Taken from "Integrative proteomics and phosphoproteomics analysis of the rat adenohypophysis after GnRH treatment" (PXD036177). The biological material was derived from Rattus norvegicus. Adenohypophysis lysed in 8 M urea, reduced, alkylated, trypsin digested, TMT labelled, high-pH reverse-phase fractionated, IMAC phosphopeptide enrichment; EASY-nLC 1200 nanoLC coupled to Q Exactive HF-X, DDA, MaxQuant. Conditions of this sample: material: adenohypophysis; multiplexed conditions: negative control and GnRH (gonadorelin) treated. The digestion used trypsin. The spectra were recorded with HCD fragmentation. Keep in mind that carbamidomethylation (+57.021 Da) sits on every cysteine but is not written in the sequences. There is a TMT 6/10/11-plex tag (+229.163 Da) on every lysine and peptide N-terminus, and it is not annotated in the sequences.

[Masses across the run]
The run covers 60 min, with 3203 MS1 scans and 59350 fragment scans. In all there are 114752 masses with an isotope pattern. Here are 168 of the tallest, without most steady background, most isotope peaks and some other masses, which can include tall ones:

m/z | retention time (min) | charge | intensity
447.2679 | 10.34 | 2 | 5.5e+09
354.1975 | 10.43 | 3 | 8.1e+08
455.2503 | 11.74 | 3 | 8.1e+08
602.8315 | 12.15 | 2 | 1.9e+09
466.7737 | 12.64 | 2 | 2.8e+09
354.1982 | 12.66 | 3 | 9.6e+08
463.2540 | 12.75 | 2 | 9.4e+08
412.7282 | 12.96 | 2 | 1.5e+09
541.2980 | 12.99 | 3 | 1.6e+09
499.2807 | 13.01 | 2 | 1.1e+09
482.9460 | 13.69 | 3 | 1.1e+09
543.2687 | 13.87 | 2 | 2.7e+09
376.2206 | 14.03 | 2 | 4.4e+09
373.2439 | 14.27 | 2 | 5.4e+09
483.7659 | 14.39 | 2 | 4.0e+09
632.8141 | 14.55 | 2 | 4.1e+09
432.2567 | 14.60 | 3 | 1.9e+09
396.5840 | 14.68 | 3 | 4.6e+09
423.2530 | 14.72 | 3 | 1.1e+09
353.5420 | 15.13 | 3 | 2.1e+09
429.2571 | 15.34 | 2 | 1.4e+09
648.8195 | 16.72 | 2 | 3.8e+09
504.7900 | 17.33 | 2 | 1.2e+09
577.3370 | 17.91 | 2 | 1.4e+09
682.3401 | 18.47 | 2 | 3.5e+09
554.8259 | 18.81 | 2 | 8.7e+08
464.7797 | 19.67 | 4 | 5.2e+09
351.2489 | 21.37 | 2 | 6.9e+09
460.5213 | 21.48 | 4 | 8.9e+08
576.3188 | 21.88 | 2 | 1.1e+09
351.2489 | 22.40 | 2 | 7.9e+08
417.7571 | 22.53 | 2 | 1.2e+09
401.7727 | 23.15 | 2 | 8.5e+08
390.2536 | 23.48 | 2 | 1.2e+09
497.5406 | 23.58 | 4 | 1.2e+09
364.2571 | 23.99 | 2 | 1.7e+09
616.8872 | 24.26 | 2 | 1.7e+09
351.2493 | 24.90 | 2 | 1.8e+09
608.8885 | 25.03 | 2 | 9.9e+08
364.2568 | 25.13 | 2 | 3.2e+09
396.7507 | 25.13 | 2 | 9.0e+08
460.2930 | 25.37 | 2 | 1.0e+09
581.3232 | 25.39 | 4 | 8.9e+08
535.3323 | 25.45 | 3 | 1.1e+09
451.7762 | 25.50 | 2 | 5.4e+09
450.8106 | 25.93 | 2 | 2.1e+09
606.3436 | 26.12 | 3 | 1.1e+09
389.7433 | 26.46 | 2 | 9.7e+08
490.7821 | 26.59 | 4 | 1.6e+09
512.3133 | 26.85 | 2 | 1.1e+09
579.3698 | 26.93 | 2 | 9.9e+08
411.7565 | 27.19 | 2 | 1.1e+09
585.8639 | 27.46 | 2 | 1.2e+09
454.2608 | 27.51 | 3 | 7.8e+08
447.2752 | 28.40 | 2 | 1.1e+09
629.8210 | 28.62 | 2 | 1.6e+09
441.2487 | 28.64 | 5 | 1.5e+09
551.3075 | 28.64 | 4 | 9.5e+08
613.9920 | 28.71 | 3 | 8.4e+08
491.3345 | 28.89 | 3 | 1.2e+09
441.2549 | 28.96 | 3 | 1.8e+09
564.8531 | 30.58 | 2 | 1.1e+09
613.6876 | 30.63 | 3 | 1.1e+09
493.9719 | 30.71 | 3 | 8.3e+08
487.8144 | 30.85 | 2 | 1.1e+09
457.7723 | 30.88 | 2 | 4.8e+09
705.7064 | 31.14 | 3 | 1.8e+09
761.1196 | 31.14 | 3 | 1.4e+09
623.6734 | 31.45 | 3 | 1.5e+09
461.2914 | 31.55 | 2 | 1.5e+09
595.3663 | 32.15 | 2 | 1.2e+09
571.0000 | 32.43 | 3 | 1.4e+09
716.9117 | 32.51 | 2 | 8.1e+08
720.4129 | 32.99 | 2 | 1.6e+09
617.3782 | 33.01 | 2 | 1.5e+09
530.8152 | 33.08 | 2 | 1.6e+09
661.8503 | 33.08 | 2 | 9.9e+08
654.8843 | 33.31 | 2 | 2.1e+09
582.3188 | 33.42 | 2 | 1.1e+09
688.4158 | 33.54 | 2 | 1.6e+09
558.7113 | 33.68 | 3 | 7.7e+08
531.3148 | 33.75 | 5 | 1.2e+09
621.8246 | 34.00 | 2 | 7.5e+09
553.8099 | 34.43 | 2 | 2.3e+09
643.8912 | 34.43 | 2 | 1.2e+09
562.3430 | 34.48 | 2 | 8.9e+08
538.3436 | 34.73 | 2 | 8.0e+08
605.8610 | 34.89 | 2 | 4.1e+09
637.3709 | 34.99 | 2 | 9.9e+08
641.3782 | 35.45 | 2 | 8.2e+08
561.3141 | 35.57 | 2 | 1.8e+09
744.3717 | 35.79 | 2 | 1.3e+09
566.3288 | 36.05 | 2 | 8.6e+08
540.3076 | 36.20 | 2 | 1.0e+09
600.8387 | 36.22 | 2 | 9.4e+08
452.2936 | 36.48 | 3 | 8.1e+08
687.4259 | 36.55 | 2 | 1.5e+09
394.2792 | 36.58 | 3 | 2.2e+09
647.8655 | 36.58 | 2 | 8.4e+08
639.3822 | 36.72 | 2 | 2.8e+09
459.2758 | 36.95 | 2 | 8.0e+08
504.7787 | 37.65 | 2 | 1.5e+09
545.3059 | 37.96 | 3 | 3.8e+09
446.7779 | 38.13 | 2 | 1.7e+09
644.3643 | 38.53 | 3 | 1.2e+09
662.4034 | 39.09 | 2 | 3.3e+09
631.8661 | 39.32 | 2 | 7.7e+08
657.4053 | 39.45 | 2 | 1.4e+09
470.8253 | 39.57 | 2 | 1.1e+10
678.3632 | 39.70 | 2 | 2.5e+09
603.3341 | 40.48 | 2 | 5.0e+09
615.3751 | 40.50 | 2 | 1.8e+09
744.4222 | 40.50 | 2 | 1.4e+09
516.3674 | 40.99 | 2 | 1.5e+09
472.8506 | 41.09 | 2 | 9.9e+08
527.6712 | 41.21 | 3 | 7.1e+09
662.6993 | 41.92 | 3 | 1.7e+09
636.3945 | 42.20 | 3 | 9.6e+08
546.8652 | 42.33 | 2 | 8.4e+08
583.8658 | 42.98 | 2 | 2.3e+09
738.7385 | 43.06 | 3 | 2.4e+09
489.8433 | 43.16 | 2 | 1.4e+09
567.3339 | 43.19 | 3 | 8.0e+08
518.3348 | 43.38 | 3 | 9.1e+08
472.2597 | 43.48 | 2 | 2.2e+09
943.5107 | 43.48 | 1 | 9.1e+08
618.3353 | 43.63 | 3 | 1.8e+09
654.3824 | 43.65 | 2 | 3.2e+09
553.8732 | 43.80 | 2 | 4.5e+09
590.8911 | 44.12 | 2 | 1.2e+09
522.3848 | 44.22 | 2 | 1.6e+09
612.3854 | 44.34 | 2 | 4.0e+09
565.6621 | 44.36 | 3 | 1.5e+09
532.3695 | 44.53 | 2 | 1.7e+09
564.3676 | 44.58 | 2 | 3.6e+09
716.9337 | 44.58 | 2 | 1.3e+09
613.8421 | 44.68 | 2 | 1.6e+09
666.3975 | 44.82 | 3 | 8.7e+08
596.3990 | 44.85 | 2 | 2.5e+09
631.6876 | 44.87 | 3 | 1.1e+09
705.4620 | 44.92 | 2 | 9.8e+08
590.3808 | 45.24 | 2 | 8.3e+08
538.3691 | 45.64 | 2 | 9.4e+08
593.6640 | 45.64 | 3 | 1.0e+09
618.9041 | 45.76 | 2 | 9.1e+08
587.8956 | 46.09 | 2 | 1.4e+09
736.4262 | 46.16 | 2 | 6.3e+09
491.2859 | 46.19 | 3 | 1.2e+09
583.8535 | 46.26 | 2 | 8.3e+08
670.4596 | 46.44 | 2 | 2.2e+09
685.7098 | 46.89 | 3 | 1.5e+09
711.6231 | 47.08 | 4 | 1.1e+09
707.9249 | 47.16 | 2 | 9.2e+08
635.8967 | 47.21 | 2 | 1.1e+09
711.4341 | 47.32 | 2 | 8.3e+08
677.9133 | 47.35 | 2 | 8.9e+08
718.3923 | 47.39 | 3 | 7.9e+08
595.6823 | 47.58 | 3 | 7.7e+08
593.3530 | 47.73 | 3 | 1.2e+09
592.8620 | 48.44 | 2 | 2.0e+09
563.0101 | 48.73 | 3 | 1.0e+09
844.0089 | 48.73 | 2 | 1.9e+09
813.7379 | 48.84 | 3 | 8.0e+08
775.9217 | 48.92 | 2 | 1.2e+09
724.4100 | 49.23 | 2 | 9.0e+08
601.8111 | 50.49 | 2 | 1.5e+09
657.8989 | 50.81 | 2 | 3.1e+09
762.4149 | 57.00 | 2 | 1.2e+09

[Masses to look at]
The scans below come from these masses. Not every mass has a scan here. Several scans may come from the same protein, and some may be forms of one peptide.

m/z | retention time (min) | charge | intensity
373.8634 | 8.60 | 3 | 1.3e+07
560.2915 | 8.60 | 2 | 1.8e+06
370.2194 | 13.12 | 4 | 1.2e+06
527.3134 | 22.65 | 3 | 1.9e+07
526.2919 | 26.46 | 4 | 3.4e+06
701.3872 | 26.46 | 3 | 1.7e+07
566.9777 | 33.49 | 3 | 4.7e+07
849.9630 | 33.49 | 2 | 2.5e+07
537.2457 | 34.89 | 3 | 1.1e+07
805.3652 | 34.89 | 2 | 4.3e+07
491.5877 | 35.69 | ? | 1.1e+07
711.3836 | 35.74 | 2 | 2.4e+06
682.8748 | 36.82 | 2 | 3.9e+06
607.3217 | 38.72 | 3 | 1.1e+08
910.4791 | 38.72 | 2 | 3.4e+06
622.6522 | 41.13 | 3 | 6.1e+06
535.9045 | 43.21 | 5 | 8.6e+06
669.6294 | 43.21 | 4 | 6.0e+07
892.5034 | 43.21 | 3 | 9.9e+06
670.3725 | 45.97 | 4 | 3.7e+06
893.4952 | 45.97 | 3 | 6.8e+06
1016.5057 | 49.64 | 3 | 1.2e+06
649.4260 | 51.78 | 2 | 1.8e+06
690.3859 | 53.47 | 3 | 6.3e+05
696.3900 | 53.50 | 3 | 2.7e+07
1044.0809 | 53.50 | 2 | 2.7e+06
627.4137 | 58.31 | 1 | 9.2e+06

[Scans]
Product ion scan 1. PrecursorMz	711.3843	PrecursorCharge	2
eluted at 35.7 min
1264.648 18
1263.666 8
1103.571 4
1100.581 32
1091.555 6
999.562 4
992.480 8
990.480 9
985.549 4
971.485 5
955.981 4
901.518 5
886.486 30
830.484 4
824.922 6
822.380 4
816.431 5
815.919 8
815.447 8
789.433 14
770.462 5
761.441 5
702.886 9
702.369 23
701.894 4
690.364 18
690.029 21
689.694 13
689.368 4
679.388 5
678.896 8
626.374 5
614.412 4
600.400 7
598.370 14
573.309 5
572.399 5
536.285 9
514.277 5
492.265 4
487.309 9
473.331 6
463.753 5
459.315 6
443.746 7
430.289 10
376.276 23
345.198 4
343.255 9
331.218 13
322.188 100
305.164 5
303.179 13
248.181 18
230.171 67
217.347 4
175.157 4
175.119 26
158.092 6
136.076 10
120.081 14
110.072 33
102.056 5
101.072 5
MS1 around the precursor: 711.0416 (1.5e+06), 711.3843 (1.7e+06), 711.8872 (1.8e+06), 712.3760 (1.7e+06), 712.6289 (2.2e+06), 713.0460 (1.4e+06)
Interpreted peaks:
120.081  Imm-F
158.092  y1-NH3
175.119  y1
230.171  intact tag
305.164  y2-NH3
322.188  y2
331.218  b1
430.289  b2
459.315  a3
487.309  b3
536.285  y4
572.399  a4
600.400  b4
822.380  y7
886.486  b7
985.549  b8
992.480  y9
1091.555  y10
1100.581  b9
Sequences that fit:
* TVGIGNDVDFR, probability 99%

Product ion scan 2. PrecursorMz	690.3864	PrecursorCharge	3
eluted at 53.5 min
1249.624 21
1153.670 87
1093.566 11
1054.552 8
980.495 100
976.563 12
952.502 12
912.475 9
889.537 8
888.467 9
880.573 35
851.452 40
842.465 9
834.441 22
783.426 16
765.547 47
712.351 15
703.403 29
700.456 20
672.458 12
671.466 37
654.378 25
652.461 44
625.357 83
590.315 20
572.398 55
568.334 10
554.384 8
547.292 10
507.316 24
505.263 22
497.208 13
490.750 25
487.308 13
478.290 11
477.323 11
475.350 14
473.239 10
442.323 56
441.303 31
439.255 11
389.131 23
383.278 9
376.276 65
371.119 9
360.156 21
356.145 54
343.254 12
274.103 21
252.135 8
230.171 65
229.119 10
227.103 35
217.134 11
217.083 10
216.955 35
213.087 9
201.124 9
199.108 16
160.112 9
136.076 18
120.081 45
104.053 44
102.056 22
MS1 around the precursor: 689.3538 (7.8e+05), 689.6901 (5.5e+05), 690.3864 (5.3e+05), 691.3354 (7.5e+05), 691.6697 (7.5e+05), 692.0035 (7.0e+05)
Interpreted peaks:
102.056  Imm-E
104.053  Imm-M
120.081  Imm-F
230.171  intact tag
356.145  int(PEE)
376.276  y1
441.303  y2-H2O
478.290  b2
554.384  y3-H2O
572.398  y3
625.357  b3
671.466  y4
851.452  b5
889.537  y6
952.502  a6
976.563  y7
980.495  b6
1249.624  b9-H2O
Sequences that fit:
* TFFPEEISSMVLT[-18.0106]K, probability 85%
* other, probability 15%

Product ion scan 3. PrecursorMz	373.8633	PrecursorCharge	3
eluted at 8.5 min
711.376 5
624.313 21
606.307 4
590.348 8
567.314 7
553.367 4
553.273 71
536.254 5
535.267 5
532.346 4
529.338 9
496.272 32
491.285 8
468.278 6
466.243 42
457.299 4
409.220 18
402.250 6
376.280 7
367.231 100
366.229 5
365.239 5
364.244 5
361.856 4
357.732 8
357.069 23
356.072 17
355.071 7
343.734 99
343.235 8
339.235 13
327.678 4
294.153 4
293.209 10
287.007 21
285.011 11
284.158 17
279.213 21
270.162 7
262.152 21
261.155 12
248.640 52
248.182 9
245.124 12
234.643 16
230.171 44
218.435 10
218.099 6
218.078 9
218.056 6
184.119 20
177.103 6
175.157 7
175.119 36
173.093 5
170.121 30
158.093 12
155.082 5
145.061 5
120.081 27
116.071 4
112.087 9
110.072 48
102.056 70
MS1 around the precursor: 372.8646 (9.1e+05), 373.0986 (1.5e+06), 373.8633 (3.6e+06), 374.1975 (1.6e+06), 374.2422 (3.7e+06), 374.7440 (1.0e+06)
Interpreted peaks:
102.056  Imm-E
110.072  Imm-H
112.087  Imm-R-NH3
120.081  Imm-F
145.061  int(SG)
158.093  y1-NH3
175.119  y1
184.119  b1^2+
230.171  intact tag
245.124  y2-NH3
248.640  b2^2+
262.152  y2
284.158  b3^2+
327.678  b4^2+
339.235  a1
367.231  b1
409.220  y3
466.243  y4
468.278  a2
496.272  b2
535.267  y5-H2O
553.273  y5
567.314  b3
606.307  y6-H2O
624.313  y6
Sequences that fit:
* HEASGFSR, probability 99%

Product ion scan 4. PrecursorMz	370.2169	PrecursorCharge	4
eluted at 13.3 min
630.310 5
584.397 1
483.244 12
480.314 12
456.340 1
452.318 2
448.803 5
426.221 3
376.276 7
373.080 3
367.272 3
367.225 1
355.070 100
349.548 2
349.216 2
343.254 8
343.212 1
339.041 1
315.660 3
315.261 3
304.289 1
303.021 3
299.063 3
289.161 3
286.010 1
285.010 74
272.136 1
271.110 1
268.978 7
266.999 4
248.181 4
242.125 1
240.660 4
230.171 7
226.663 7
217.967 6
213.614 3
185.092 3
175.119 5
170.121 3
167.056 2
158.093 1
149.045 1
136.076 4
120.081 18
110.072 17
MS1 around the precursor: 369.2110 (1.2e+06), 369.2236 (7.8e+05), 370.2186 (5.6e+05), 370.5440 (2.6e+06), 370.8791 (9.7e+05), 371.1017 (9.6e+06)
Interpreted peaks: none
Sequences that fit: no peptide assigned

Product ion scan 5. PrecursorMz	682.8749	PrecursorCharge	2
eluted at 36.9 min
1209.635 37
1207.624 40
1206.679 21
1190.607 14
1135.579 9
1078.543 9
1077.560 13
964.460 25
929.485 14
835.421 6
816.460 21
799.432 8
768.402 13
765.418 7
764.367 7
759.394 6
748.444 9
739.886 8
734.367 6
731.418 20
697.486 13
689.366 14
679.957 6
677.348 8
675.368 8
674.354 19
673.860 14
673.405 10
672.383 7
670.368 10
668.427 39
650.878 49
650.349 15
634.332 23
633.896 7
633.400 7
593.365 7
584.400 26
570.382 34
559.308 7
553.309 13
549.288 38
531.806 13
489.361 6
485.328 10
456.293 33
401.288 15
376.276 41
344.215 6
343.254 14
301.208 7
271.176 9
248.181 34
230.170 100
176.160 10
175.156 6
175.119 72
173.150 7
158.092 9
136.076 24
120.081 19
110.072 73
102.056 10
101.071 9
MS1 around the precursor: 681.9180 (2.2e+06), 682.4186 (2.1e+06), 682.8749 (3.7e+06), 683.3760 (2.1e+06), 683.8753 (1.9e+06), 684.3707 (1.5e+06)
Interpreted peaks:
101.071  Imm-Q
102.056  Imm-E
120.081  Imm-F
158.092  y1-NH3
175.119  y1
230.170  intact tag
271.176  y2-NH3
401.288  y3
549.288  b3
674.354  precursor-NH3^2+
677.348  b4
799.432  y7-NH3
816.460  y7
835.421  b6
964.460  b7
1078.543  y9
Sequences that fit:
* GFDQSAELLR, probability 99%

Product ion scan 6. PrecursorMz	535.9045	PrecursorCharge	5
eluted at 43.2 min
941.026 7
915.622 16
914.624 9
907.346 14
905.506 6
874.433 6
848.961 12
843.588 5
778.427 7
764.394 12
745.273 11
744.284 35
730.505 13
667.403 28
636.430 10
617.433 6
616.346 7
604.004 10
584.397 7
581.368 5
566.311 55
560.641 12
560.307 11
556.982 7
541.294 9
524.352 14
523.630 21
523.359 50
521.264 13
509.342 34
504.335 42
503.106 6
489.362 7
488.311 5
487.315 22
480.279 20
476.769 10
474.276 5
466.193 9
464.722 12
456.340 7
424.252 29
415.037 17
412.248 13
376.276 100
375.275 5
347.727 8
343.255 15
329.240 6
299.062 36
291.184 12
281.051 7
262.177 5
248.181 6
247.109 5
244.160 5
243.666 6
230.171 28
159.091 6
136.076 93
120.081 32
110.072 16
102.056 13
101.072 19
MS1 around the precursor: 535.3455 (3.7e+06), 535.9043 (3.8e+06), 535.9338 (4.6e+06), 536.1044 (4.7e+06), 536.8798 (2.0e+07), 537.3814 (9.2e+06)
Interpreted peaks:
101.072  Imm-Q
102.056  Imm-E
110.072  Imm-H
136.076  Imm-Y
230.171  intact tag
244.160  y2-NH3^2+
291.184  b3^2+
343.255  b1
347.727  b4^2+
376.276  y1
412.248  b5^2+
476.769  b6^2+
480.279  b8^3+
487.315  y2-NH3
504.335  y2
541.294  b7^2+
566.311  b10^3+
581.368  b3
604.004  b11^3+
667.403  y3
778.427  y15^3+
848.961  b10^2+
905.506  b11^2+
941.026  b12^2+
Sequences that fit:
* LHTLEEEKEELAQYQK, probability 99%

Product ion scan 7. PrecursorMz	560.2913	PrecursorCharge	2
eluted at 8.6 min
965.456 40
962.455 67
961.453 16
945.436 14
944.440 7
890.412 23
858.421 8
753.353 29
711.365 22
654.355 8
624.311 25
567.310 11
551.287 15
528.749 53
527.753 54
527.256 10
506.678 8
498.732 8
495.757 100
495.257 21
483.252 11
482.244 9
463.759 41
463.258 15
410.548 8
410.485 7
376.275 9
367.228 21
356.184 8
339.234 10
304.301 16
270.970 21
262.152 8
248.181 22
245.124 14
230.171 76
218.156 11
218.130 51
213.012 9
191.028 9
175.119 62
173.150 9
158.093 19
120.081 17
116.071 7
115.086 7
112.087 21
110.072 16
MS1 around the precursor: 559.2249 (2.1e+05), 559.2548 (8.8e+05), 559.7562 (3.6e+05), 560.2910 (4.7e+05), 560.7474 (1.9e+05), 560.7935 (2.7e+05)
Same neutral mass as scan 3, at another charge and at about the same time. Recurring here: scan 3's b1, b3, y1, y2 and y6.
Interpreted peaks:
110.072  Imm-H
112.087  Imm-R-NH3
120.081  Imm-F
158.093  y1-NH3
175.119  y1
230.171  intact tag
245.124  y2-NH3
262.152  y2
339.234  a1
356.184  b5^2+
367.228  b1
551.287  precursor-H2O^2+
567.310  b3
624.311  y6
711.365  b5
753.353  y7
858.421  b6
Sequences that fit:
* HEASGFSR, probability 99%

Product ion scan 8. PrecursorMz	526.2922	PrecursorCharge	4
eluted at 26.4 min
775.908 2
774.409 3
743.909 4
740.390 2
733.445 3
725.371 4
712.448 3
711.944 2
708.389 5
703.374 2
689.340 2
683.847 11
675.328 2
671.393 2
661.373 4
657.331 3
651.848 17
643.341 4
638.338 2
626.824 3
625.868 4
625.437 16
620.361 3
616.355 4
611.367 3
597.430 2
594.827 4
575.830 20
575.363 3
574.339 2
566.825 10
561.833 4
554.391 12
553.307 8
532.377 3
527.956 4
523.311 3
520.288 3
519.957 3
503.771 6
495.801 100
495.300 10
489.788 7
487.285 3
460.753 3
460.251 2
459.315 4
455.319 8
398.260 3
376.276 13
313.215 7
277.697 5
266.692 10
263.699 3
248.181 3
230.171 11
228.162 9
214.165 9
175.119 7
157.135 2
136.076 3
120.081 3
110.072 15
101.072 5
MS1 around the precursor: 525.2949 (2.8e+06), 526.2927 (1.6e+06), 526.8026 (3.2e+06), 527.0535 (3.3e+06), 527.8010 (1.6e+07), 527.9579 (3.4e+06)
Interpreted peaks:
101.072  Imm-Q
120.081  Imm-F
230.171  intact tag
376.276  y1
459.315  y2-CH4SO
489.788  b4^2+
523.311  y2
566.825  b6-H2O^2+
574.339  y3-CH4SO
575.830  b6^2+
616.355  b7-H2O^2+
638.338  y3
661.373  y4-CH4SO
725.371  y4
Sequences that fit:
* KFEDATVQSDM[+15.9949]K, probability 99%

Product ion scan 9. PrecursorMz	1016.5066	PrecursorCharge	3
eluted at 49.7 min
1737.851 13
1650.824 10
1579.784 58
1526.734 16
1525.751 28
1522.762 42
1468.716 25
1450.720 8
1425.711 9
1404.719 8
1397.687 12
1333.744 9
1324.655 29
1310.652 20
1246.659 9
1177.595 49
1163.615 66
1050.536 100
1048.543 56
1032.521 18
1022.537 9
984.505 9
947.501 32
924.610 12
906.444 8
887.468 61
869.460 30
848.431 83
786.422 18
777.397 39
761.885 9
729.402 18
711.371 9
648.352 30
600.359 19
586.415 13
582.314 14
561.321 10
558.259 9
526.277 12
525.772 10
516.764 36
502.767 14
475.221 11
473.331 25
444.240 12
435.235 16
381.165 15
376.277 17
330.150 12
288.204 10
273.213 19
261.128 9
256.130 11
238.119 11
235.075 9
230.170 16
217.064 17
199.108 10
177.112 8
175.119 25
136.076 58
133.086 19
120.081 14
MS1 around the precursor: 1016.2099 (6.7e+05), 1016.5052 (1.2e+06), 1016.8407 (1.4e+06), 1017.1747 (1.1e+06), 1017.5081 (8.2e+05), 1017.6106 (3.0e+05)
Interpreted peaks:
120.081  Imm-F
136.076  Imm-Y
175.119  y1
199.108  int(PT)
217.064  int(M[+15.9949]S-H2O)
230.170  intact tag
235.075  int(M[+15.9949]S)
238.119  int(GPT-H2O)
256.130  int(GPT)
261.128  int(IM[+15.9949])
288.204  y2
475.221  int(PTFE)
561.321  y4
600.359  b3
648.352  y5
729.402  b4
761.885  y13^2+
777.397  y6
786.422  b5
848.431  y7
869.460  b6-H2O
887.468  b6
947.501  y8
1022.537  a7
1032.521  b7-H2O
1048.543  y9
1050.536  b7
1163.615  b8
1177.595  y10
1246.659  b9-CH4SO
1310.652  b9
1324.655  y11
1397.687  b10
1404.719  b11-CH4SO
1425.711  y12
1450.720  b11-H2O
1468.716  b11
1522.762  y13
1525.751  b12
1579.784  y14
1650.824  y15
1737.851  y16
Sequences that fit:
* ELQEGTYIM[+15.9949]SAGPTFETVAESCLLR, probability 99%

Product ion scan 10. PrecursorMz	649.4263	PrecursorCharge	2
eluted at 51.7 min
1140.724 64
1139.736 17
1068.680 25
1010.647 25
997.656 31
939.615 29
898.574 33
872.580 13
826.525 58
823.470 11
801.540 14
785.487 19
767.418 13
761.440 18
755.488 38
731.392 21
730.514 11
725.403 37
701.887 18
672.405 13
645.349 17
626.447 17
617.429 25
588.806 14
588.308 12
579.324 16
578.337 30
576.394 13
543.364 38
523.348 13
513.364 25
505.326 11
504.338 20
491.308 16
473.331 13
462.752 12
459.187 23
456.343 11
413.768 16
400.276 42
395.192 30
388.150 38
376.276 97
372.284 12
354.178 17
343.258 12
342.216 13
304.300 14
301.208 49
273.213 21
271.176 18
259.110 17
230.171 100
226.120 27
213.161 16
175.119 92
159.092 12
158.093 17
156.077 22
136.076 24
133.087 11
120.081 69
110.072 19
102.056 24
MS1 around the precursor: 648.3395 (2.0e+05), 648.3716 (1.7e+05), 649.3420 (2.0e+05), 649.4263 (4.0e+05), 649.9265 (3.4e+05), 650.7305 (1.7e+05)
Interpreted peaks:
102.056  Imm-E
158.093  y1-NH3
175.119  y1
230.171  intact tag
271.176  y2-NH3
273.213  a1
301.208  b1
342.216  y3-NH3
372.284  a2
400.276  b2
513.364  b3
543.364  y5
626.447  b4
672.405  y6
755.488  b5
785.487  y7
826.525  b6
898.574  y8
939.615  b7
1010.647  b8
Sequences that fit:
* AVLLEALALR, probability 99%

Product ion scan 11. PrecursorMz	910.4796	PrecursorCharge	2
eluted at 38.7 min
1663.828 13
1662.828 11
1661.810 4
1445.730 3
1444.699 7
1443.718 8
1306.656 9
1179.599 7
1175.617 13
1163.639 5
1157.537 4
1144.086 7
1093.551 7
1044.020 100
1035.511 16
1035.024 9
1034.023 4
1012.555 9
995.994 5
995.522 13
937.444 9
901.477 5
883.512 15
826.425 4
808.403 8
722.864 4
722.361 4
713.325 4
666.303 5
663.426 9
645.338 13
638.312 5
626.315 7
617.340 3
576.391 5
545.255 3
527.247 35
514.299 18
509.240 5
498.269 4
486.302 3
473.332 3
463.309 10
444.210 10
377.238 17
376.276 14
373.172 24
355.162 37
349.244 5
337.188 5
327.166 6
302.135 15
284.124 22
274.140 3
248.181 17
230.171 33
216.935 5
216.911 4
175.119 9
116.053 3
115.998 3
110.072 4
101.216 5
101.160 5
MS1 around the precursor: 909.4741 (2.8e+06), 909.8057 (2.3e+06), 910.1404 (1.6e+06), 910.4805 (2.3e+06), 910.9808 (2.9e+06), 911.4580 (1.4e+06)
Interpreted peaks:
110.072  Imm-H
230.171  intact tag
349.244  a1
376.276  y1
377.238  b1
463.309  y2
486.302  a2
498.269  y7-NH3^2+
514.299  b2
576.391  y3
617.340  a3
645.338  b3
663.426  y4
722.361  y10^2+
722.864  y10^2+ isotope
808.403  b4
883.512  y6
901.477  precursor-H2O^2+
937.444  b5
995.522  y7-NH3
1012.555  y7
1157.537  b7
1175.617  y8
1306.656  y9
1443.718  y10
Sequences that fit:
* FHMYEGYSLSK, probability 99%

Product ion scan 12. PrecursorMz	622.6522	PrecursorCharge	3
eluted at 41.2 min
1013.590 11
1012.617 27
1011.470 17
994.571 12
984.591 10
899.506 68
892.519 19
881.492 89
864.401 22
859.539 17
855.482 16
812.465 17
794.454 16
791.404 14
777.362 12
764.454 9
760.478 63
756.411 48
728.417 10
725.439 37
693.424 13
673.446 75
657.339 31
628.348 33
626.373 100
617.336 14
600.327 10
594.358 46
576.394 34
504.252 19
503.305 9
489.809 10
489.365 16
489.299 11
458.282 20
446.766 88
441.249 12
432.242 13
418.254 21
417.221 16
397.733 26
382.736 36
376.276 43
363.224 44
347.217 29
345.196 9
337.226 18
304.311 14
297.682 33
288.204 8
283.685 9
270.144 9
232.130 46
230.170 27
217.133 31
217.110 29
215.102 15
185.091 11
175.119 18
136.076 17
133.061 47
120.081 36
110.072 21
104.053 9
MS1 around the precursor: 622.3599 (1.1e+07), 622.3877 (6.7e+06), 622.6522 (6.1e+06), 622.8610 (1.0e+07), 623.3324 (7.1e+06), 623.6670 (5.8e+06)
Interpreted peaks:
120.081  Imm-F
175.119  y1
230.170  intact tag
345.196  b1
417.221  y4
504.252  y5
600.327  b4
617.336  y6
657.339  b5
728.417  a6
756.411  b6
777.362  y7
855.482  b7
864.401  y8
1011.470  y9
Sequences that fit:
* DPGTGVVFSCLSGQGR, probability 99%
Looks chimeric with: LNHVAAGLVSPSLK (3+, m/z 622.06): y1 376.276, y3 576.394, b3 594.358, y4 673.446, b4 693.424, y5 760.478, b7 892.519

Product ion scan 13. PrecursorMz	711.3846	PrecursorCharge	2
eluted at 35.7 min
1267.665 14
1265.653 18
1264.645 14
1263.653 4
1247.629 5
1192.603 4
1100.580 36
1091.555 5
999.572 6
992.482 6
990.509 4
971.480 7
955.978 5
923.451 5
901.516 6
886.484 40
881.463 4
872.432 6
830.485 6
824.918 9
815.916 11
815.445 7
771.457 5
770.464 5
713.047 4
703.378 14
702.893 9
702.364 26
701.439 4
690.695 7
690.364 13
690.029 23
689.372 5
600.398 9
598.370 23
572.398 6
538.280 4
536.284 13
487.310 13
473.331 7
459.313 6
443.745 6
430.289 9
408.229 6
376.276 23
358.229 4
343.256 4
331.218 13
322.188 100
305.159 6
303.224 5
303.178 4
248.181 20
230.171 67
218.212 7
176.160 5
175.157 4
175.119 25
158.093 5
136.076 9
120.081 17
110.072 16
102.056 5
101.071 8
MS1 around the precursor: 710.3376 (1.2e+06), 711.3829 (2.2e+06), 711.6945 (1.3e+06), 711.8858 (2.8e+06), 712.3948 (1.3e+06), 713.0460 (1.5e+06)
The same precursor as scan 1 and at about the same time. The peaks in common include scan 1's b4, b7, b9, y1, y2, y4, y9 and y10.
Interpreted peaks:
120.081  Imm-F
158.093  y1-NH3
175.119  y1
230.171  intact tag
303.224  a1
305.159  y2-NH3
322.188  y2
331.218  b1
430.289  b2
459.313  a3
487.310  b3
536.284  y4
572.398  a4
600.398  b4
771.457  b6
886.484  b7
992.482  y9
1091.555  y10
1100.580  b9
Sequences that fit:
* TVGIGNDVDFR, probability 99%

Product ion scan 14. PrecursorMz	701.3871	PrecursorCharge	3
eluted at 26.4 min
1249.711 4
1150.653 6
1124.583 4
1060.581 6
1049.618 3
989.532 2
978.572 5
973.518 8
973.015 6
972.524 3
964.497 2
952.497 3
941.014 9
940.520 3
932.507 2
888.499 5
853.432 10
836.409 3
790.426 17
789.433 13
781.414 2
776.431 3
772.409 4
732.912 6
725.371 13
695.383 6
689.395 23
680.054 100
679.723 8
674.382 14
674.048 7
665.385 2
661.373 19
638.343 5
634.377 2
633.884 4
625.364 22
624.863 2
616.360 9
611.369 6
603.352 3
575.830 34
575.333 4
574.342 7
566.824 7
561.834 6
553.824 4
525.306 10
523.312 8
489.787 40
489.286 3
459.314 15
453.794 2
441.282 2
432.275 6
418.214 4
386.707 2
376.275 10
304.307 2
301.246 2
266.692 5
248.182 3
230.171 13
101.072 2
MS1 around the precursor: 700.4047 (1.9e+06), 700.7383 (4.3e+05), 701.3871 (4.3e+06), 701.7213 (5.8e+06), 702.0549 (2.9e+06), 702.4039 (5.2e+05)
The same neutral mass as scan 8, at another charge and at about the same time. Recurring here: scan 8's b4^2+, b6^2+, y1, y2, y3 and y4.
Interpreted peaks:
101.072  Imm-Q
230.171  intact tag
376.275  y1
418.214  y5-H2O^2+
432.275  b3^2+
459.314  y2-CH4SO
489.787  b4^2+
523.312  y2
525.306  b5^2+
566.824  b6-H2O^2+
574.342  y3-CH4SO
575.830  b6^2+
616.360  b7-H2O^2+
625.364  b7^2+
638.343  y3
661.373  y4-CH4SO
680.054  precursor-CH4SO^3+
689.395  b8^2+
695.383  precursor-H2O^3+
725.371  y4
732.912  b9^2+
781.414  b10-H2O^2+
789.433  y5-CH4SO
790.426  b10^2+
836.409  y5-NH3
853.432  y5
888.499  y6-CH4SO
952.497  y6
978.572  b4
1060.581  y8-CH4SO
1124.583  y8
1150.653  b6
1249.711  b7
Sequences that fit:
* KFEDATVQSDM[+15.9949]K, probability 99%

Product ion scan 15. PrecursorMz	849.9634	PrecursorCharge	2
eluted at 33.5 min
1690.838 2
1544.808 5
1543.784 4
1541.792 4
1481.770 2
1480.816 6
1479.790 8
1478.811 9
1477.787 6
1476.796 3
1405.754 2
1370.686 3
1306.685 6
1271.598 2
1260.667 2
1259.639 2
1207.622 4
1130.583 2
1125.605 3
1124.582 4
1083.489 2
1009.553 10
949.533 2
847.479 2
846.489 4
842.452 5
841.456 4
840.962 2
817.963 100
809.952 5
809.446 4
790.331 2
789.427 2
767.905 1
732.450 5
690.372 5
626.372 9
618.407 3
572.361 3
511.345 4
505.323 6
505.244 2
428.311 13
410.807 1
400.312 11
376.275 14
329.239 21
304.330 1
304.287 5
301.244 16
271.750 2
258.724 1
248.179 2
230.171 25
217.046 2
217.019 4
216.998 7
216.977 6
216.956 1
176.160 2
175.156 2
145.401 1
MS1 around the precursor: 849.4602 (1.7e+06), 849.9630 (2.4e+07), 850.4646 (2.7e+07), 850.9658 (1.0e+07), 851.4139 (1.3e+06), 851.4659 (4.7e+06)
Interpreted peaks:
230.171  intact tag
301.244  a1
329.239  b1
376.275  y1
400.312  a2
428.311  b2
505.244  int(YNNL)
505.323  y2
511.345  b3-CH4SO
618.407  y3
626.372  b4-CH4SO
690.372  b4
732.450  y4
817.963  precursor-CH4SO^2+
840.962  precursor-H2O^2+
841.456  precursor-NH3^2+
846.489  y5
1009.553  y6
1124.582  y7
1207.622  y8-CH4SO
1271.598  y8
1306.685  y9-CH4SO
1370.686  y9
Sequences that fit:
* VVM[+15.9949]DYNNLEK, probability 99%

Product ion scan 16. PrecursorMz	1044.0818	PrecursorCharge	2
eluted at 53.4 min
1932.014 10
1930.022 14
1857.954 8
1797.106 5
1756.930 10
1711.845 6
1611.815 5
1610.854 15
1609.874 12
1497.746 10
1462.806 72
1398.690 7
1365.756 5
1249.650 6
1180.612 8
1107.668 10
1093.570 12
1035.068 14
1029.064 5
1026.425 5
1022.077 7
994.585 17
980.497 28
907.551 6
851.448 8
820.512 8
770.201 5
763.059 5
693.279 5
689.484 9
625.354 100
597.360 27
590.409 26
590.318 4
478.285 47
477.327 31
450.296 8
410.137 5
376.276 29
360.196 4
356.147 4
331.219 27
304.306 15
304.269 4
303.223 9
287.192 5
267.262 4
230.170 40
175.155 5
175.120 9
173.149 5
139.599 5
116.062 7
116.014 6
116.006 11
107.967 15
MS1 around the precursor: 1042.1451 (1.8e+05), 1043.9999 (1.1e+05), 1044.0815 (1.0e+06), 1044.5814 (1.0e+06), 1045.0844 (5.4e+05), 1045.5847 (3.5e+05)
Compared with scan 2, the neutral mass is about 18.01 Da heavier. The peaks in common include scan 2's b2, b3, b5, b6 and y1. Shifted by that mass: scan 2's y3 to 590.409, y4 to 689.484, y6 to 907.551, y7 to 994.585.
Interpreted peaks:
230.170  intact tag
303.223  a1
331.219  b1
356.147  int(PEE)
376.276  y1
450.296  a2
477.327  y2
478.285  b2
590.409  y3
597.360  a3
625.354  b3
689.484  y4
820.512  y5
851.448  b5
907.551  y6
980.497  b6
994.585  y7
1035.068  precursor-H2O^2+
1093.570  b7
1107.668  y8
1180.612  b8
1249.650  b9-H2O
1365.756  y10
1398.690  b10
1462.806  y11
1497.746  b11
1609.874  y12
1610.854  b12
1756.930  y13
Sequences that fit:
* TFFPEEISSMVLTK, probability 99%

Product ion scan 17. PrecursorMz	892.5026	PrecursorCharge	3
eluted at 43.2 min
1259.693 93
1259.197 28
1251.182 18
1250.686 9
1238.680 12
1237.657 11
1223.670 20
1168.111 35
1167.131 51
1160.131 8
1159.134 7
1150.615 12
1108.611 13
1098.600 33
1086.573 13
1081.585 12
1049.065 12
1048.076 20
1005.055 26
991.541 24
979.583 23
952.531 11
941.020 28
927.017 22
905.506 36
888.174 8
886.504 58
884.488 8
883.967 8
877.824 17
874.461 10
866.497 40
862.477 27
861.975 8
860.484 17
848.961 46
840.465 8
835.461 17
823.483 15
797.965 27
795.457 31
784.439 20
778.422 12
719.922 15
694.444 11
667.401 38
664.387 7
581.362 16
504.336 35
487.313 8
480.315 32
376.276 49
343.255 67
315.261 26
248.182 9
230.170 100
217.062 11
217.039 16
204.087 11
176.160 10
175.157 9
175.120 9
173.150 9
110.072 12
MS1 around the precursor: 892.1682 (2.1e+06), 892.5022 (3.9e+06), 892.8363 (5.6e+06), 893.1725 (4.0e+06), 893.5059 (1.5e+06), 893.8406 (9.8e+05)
The same neutral mass as scan 6, at another charge and at about the same time. The peaks in common include scan 6's b1, b3, b10^2+, b11^2+, b12^2+, y1, y2 and y3.
Interpreted peaks:
110.072  Imm-H
230.170  intact tag
315.261  a1
343.255  b1
376.276  y1
480.315  b2
487.313  y2-NH3
504.336  y2
581.362  b3
667.401  y3
694.444  b4
719.922  b8^2+
778.422  y4-NH3
784.439  b9^2+
795.457  y4
797.965  y9^2+
823.483  b5
848.961  b10^2+
862.477  y10^2+
866.497  y5
886.504  precursor-H2O^3+
905.506  b11^2+
927.017  y11^2+
941.020  b12^2+
952.531  b6
979.583  y6
991.541  y12^2+
1005.055  b13^2+
1048.076  y13^2+
1081.585  b7
1086.573  b14^2+
1098.600  y14^2+
1108.611  y7
1150.615  b15^2+
1167.131  y15^2+
1237.657  y8
Sequences that fit:
* LHTLEEEKEELAQYQK, probability 99%

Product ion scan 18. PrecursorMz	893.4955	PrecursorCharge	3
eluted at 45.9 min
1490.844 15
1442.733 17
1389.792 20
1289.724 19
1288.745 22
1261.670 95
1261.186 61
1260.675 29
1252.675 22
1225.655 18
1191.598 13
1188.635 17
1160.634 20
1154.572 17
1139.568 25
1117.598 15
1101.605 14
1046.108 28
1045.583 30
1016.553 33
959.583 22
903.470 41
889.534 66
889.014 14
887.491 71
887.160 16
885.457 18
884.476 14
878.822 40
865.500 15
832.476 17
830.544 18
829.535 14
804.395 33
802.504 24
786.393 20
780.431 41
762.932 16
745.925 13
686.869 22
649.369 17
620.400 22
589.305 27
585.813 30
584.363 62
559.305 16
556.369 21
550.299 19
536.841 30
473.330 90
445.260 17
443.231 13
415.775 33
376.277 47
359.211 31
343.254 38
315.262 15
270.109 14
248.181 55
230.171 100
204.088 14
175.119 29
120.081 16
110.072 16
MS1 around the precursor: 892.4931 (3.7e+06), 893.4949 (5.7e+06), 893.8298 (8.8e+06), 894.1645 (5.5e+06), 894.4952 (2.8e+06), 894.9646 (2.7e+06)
Interpreted peaks:
175.119  y1
230.171  intact tag
359.211  b1
415.775  y5^2+
536.841  y7^2+
589.305  b3
745.925  y11^2+
804.395  b6
830.544  y5
885.457  b7-H2O
887.491  precursor-H2O^3+
903.470  b7
959.583  y6
1016.553  b8
1045.583  y18^2+
1101.605  y19-NH3^2+
1117.598  b9
1160.634  y20^2+
1188.635  b10
1252.675  b20^2+
1288.745  y9
1389.792  y10
1490.844  y11
Sequences that fit:
* ETEGGTVLTATTSELEAINKR, probability 99%

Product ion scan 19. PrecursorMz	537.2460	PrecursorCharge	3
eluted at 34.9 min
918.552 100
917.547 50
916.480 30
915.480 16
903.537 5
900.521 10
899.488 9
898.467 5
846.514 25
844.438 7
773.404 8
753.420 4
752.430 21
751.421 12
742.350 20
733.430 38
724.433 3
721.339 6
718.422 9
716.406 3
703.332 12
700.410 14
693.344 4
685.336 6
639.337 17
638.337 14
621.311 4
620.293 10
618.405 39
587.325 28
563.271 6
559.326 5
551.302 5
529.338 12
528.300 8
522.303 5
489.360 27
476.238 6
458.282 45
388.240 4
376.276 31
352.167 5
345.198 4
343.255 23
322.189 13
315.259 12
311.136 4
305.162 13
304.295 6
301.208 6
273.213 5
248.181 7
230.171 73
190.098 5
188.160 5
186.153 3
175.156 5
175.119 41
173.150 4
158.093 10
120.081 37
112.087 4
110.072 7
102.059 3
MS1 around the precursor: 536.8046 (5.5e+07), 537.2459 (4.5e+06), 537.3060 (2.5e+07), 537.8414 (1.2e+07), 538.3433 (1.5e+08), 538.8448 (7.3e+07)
Interpreted peaks:
112.087  Imm-R-NH3
120.081  Imm-F
158.093  y1-NH3
175.119  y1
230.171  intact tag
305.162  y2-NH3
322.189  y2
345.198  b1
476.238  b2
563.271  b3
620.293  b4
685.336  y5
693.344  a5
703.332  b5-H2O
721.339  b5
742.350  y6
Sequences that fit:
* DMSGTM[+15.9949]GFSEFR, probability 99%

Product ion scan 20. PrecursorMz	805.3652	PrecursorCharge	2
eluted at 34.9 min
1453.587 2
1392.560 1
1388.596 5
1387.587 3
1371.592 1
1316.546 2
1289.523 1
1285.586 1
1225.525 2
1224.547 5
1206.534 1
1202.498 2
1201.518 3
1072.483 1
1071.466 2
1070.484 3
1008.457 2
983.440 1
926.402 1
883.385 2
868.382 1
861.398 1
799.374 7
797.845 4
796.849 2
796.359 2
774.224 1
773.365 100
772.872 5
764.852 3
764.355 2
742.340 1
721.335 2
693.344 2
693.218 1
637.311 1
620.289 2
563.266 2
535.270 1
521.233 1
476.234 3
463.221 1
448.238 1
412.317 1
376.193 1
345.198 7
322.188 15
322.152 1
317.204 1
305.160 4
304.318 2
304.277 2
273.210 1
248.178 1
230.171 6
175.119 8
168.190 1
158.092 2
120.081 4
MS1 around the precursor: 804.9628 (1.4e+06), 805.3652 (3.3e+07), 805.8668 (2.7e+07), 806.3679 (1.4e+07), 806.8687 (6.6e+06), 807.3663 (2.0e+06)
Same neutral mass as scan 19, at another charge and at about the same time. The peaks in common include that scan's b1, b2, b3, b4, b5, y1, y2 and y6.
Interpreted peaks:
120.081  Imm-F
158.092  y1-NH3
175.119  y1
230.171  intact tag
305.160  y2-NH3
317.204  a1
322.188  y2
345.198  b1
448.238  a2
476.234  b2
521.233  y4-NH3
535.270  a3
563.266  b3
620.289  b4
693.344  a5
721.335  b5
742.340  y6
773.365  precursor-CH4SO^2+
796.359  precursor-H2O^2+
796.849  precursor-NH3^2+
861.398  b7-CH4SO
868.382  b6
1070.484  y10-CH4SO
1072.483  b8
1224.547  b10-CH4SO
Sequences that fit:
* DMSGTM[+15.9949]GFSEFR, probability 99%

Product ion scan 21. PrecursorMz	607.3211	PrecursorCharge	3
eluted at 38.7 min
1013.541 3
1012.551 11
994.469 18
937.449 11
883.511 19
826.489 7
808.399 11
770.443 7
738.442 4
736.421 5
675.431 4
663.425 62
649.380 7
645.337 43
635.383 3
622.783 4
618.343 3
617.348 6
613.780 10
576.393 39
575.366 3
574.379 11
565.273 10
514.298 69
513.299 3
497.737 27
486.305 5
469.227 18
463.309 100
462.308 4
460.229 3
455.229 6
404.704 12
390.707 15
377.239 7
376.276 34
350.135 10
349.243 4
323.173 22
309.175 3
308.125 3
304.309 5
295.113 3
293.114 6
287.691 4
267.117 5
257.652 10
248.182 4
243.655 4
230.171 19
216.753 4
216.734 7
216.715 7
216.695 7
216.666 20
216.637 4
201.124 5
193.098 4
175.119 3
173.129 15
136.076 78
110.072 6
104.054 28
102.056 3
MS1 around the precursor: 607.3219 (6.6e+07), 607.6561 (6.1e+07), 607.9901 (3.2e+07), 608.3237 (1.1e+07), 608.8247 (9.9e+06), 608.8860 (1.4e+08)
The same neutral mass as scan 11, in a different charge state and at about the same time. Recurring here: that scan's b4, b5, y1, y2, y3, y4, y6 and y7.
Interpreted peaks:
102.056  Imm-E
104.054  Imm-M
110.072  Imm-H
136.076  Imm-Y
173.129  int(SL-CO)
201.124  int(SL)
230.171  intact tag
257.652  b2^2+
267.117  int(MY-CO)
293.114  int(YE)
295.113  int(MY)
308.125  int(GYS)
323.173  b3^2+
349.243  a1
350.135  int(YEG)
376.276  y1
377.239  b1
404.704  b4^2+
463.309  y2
469.227  b5^2+
486.305  a2
497.737  b6^2+
514.298  b2
576.393  y3
613.780  b8-H2O^2+
617.348  a3
622.783  b8^2+
645.337  b3
663.425  y4
808.399  b4
826.489  y5
883.511  y6
937.449  b5
994.469  b6
1012.551  y7
Sequences that fit:
* FHMYEGYSLSK, probability 99%

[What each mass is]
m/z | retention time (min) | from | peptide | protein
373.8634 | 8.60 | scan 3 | HEASGFSR | Rbm17
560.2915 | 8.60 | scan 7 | HEASGFSR | Rbm17
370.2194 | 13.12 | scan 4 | unknown | -
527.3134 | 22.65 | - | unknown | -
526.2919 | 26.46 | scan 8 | KFEDATVQSDM[+15.9949]K | Hspa2
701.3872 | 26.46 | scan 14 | KFEDATVQSDM[+15.9949]K | Hspa2
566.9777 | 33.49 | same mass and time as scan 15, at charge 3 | VVM[+15.9949]DYNNLEK | Pnp
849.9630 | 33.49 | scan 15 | VVM[+15.9949]DYNNLEK | Pnp
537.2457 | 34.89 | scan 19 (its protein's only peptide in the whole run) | DMSGTM[+15.9949]GFSEFR | Sri (rests on one peptide)
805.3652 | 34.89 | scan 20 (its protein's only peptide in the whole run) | DMSGTM[+15.9949]GFSEFR | Sri (rests on one peptide)
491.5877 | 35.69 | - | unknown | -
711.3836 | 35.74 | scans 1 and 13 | TVGIGNDVDFR | Itih5
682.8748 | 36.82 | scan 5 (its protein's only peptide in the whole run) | GFDQSAELLR | Zfp319 (rests on one peptide)
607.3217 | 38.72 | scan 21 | FHMYEGYSLSK | Pnp
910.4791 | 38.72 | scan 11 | FHMYEGYSLSK | Pnp
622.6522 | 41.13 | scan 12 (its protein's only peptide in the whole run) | DPGTGVVFSCLSGQGR | Pald1 (rests on one peptide)
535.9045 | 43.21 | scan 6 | LHTLEEEKEELAQYQK | Smc3
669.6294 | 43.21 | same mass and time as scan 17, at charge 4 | LHTLEEEKEELAQYQK | Smc3
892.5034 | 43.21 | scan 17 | LHTLEEEKEELAQYQK | Smc3
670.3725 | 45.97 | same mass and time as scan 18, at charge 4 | ETEGGTVLTATTSELEAINKR | Smc3 (or a close relative)
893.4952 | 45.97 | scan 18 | ETEGGTVLTATTSELEAINKR | Smc3 (or a close relative)
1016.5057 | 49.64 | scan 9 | ELQEGTYIM[+15.9949]SAGPTFETVAESCLLR | Pnp
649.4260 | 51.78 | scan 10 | AVLLEALALR | Cops7a
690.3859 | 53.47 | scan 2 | TFFPEEISSMVLT[-18.0106]K | Hspa2
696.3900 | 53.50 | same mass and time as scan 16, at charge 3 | TFFPEEISSMVLTK | Hspa2
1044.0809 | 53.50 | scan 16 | TFFPEEISSMVLTK | Hspa2
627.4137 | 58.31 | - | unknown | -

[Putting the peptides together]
- Scans 2, 8, 14 and 16: 2 peptides of Heat shock-related 70 kDa protein 2 (Hspa2, P14659). These scans cover residues 78-89 and 114-127 of its 633 residues.
- Scans 6, 17 and 18: 2 peptides of Structural maintenance of chromosomes protein 3 (Smc3, P97690). These scans cover residues 200-215 and 852-872 of its 1191 residues. 1 of the peptides could also come from a close relative.
- Scans 9, 11, 15 and 21: 3 peptides of Purine nucleoside phosphorylase (Pnp, P85973). These scans cover residues 85-95, 186-210 and 245-254 of its 289 residues.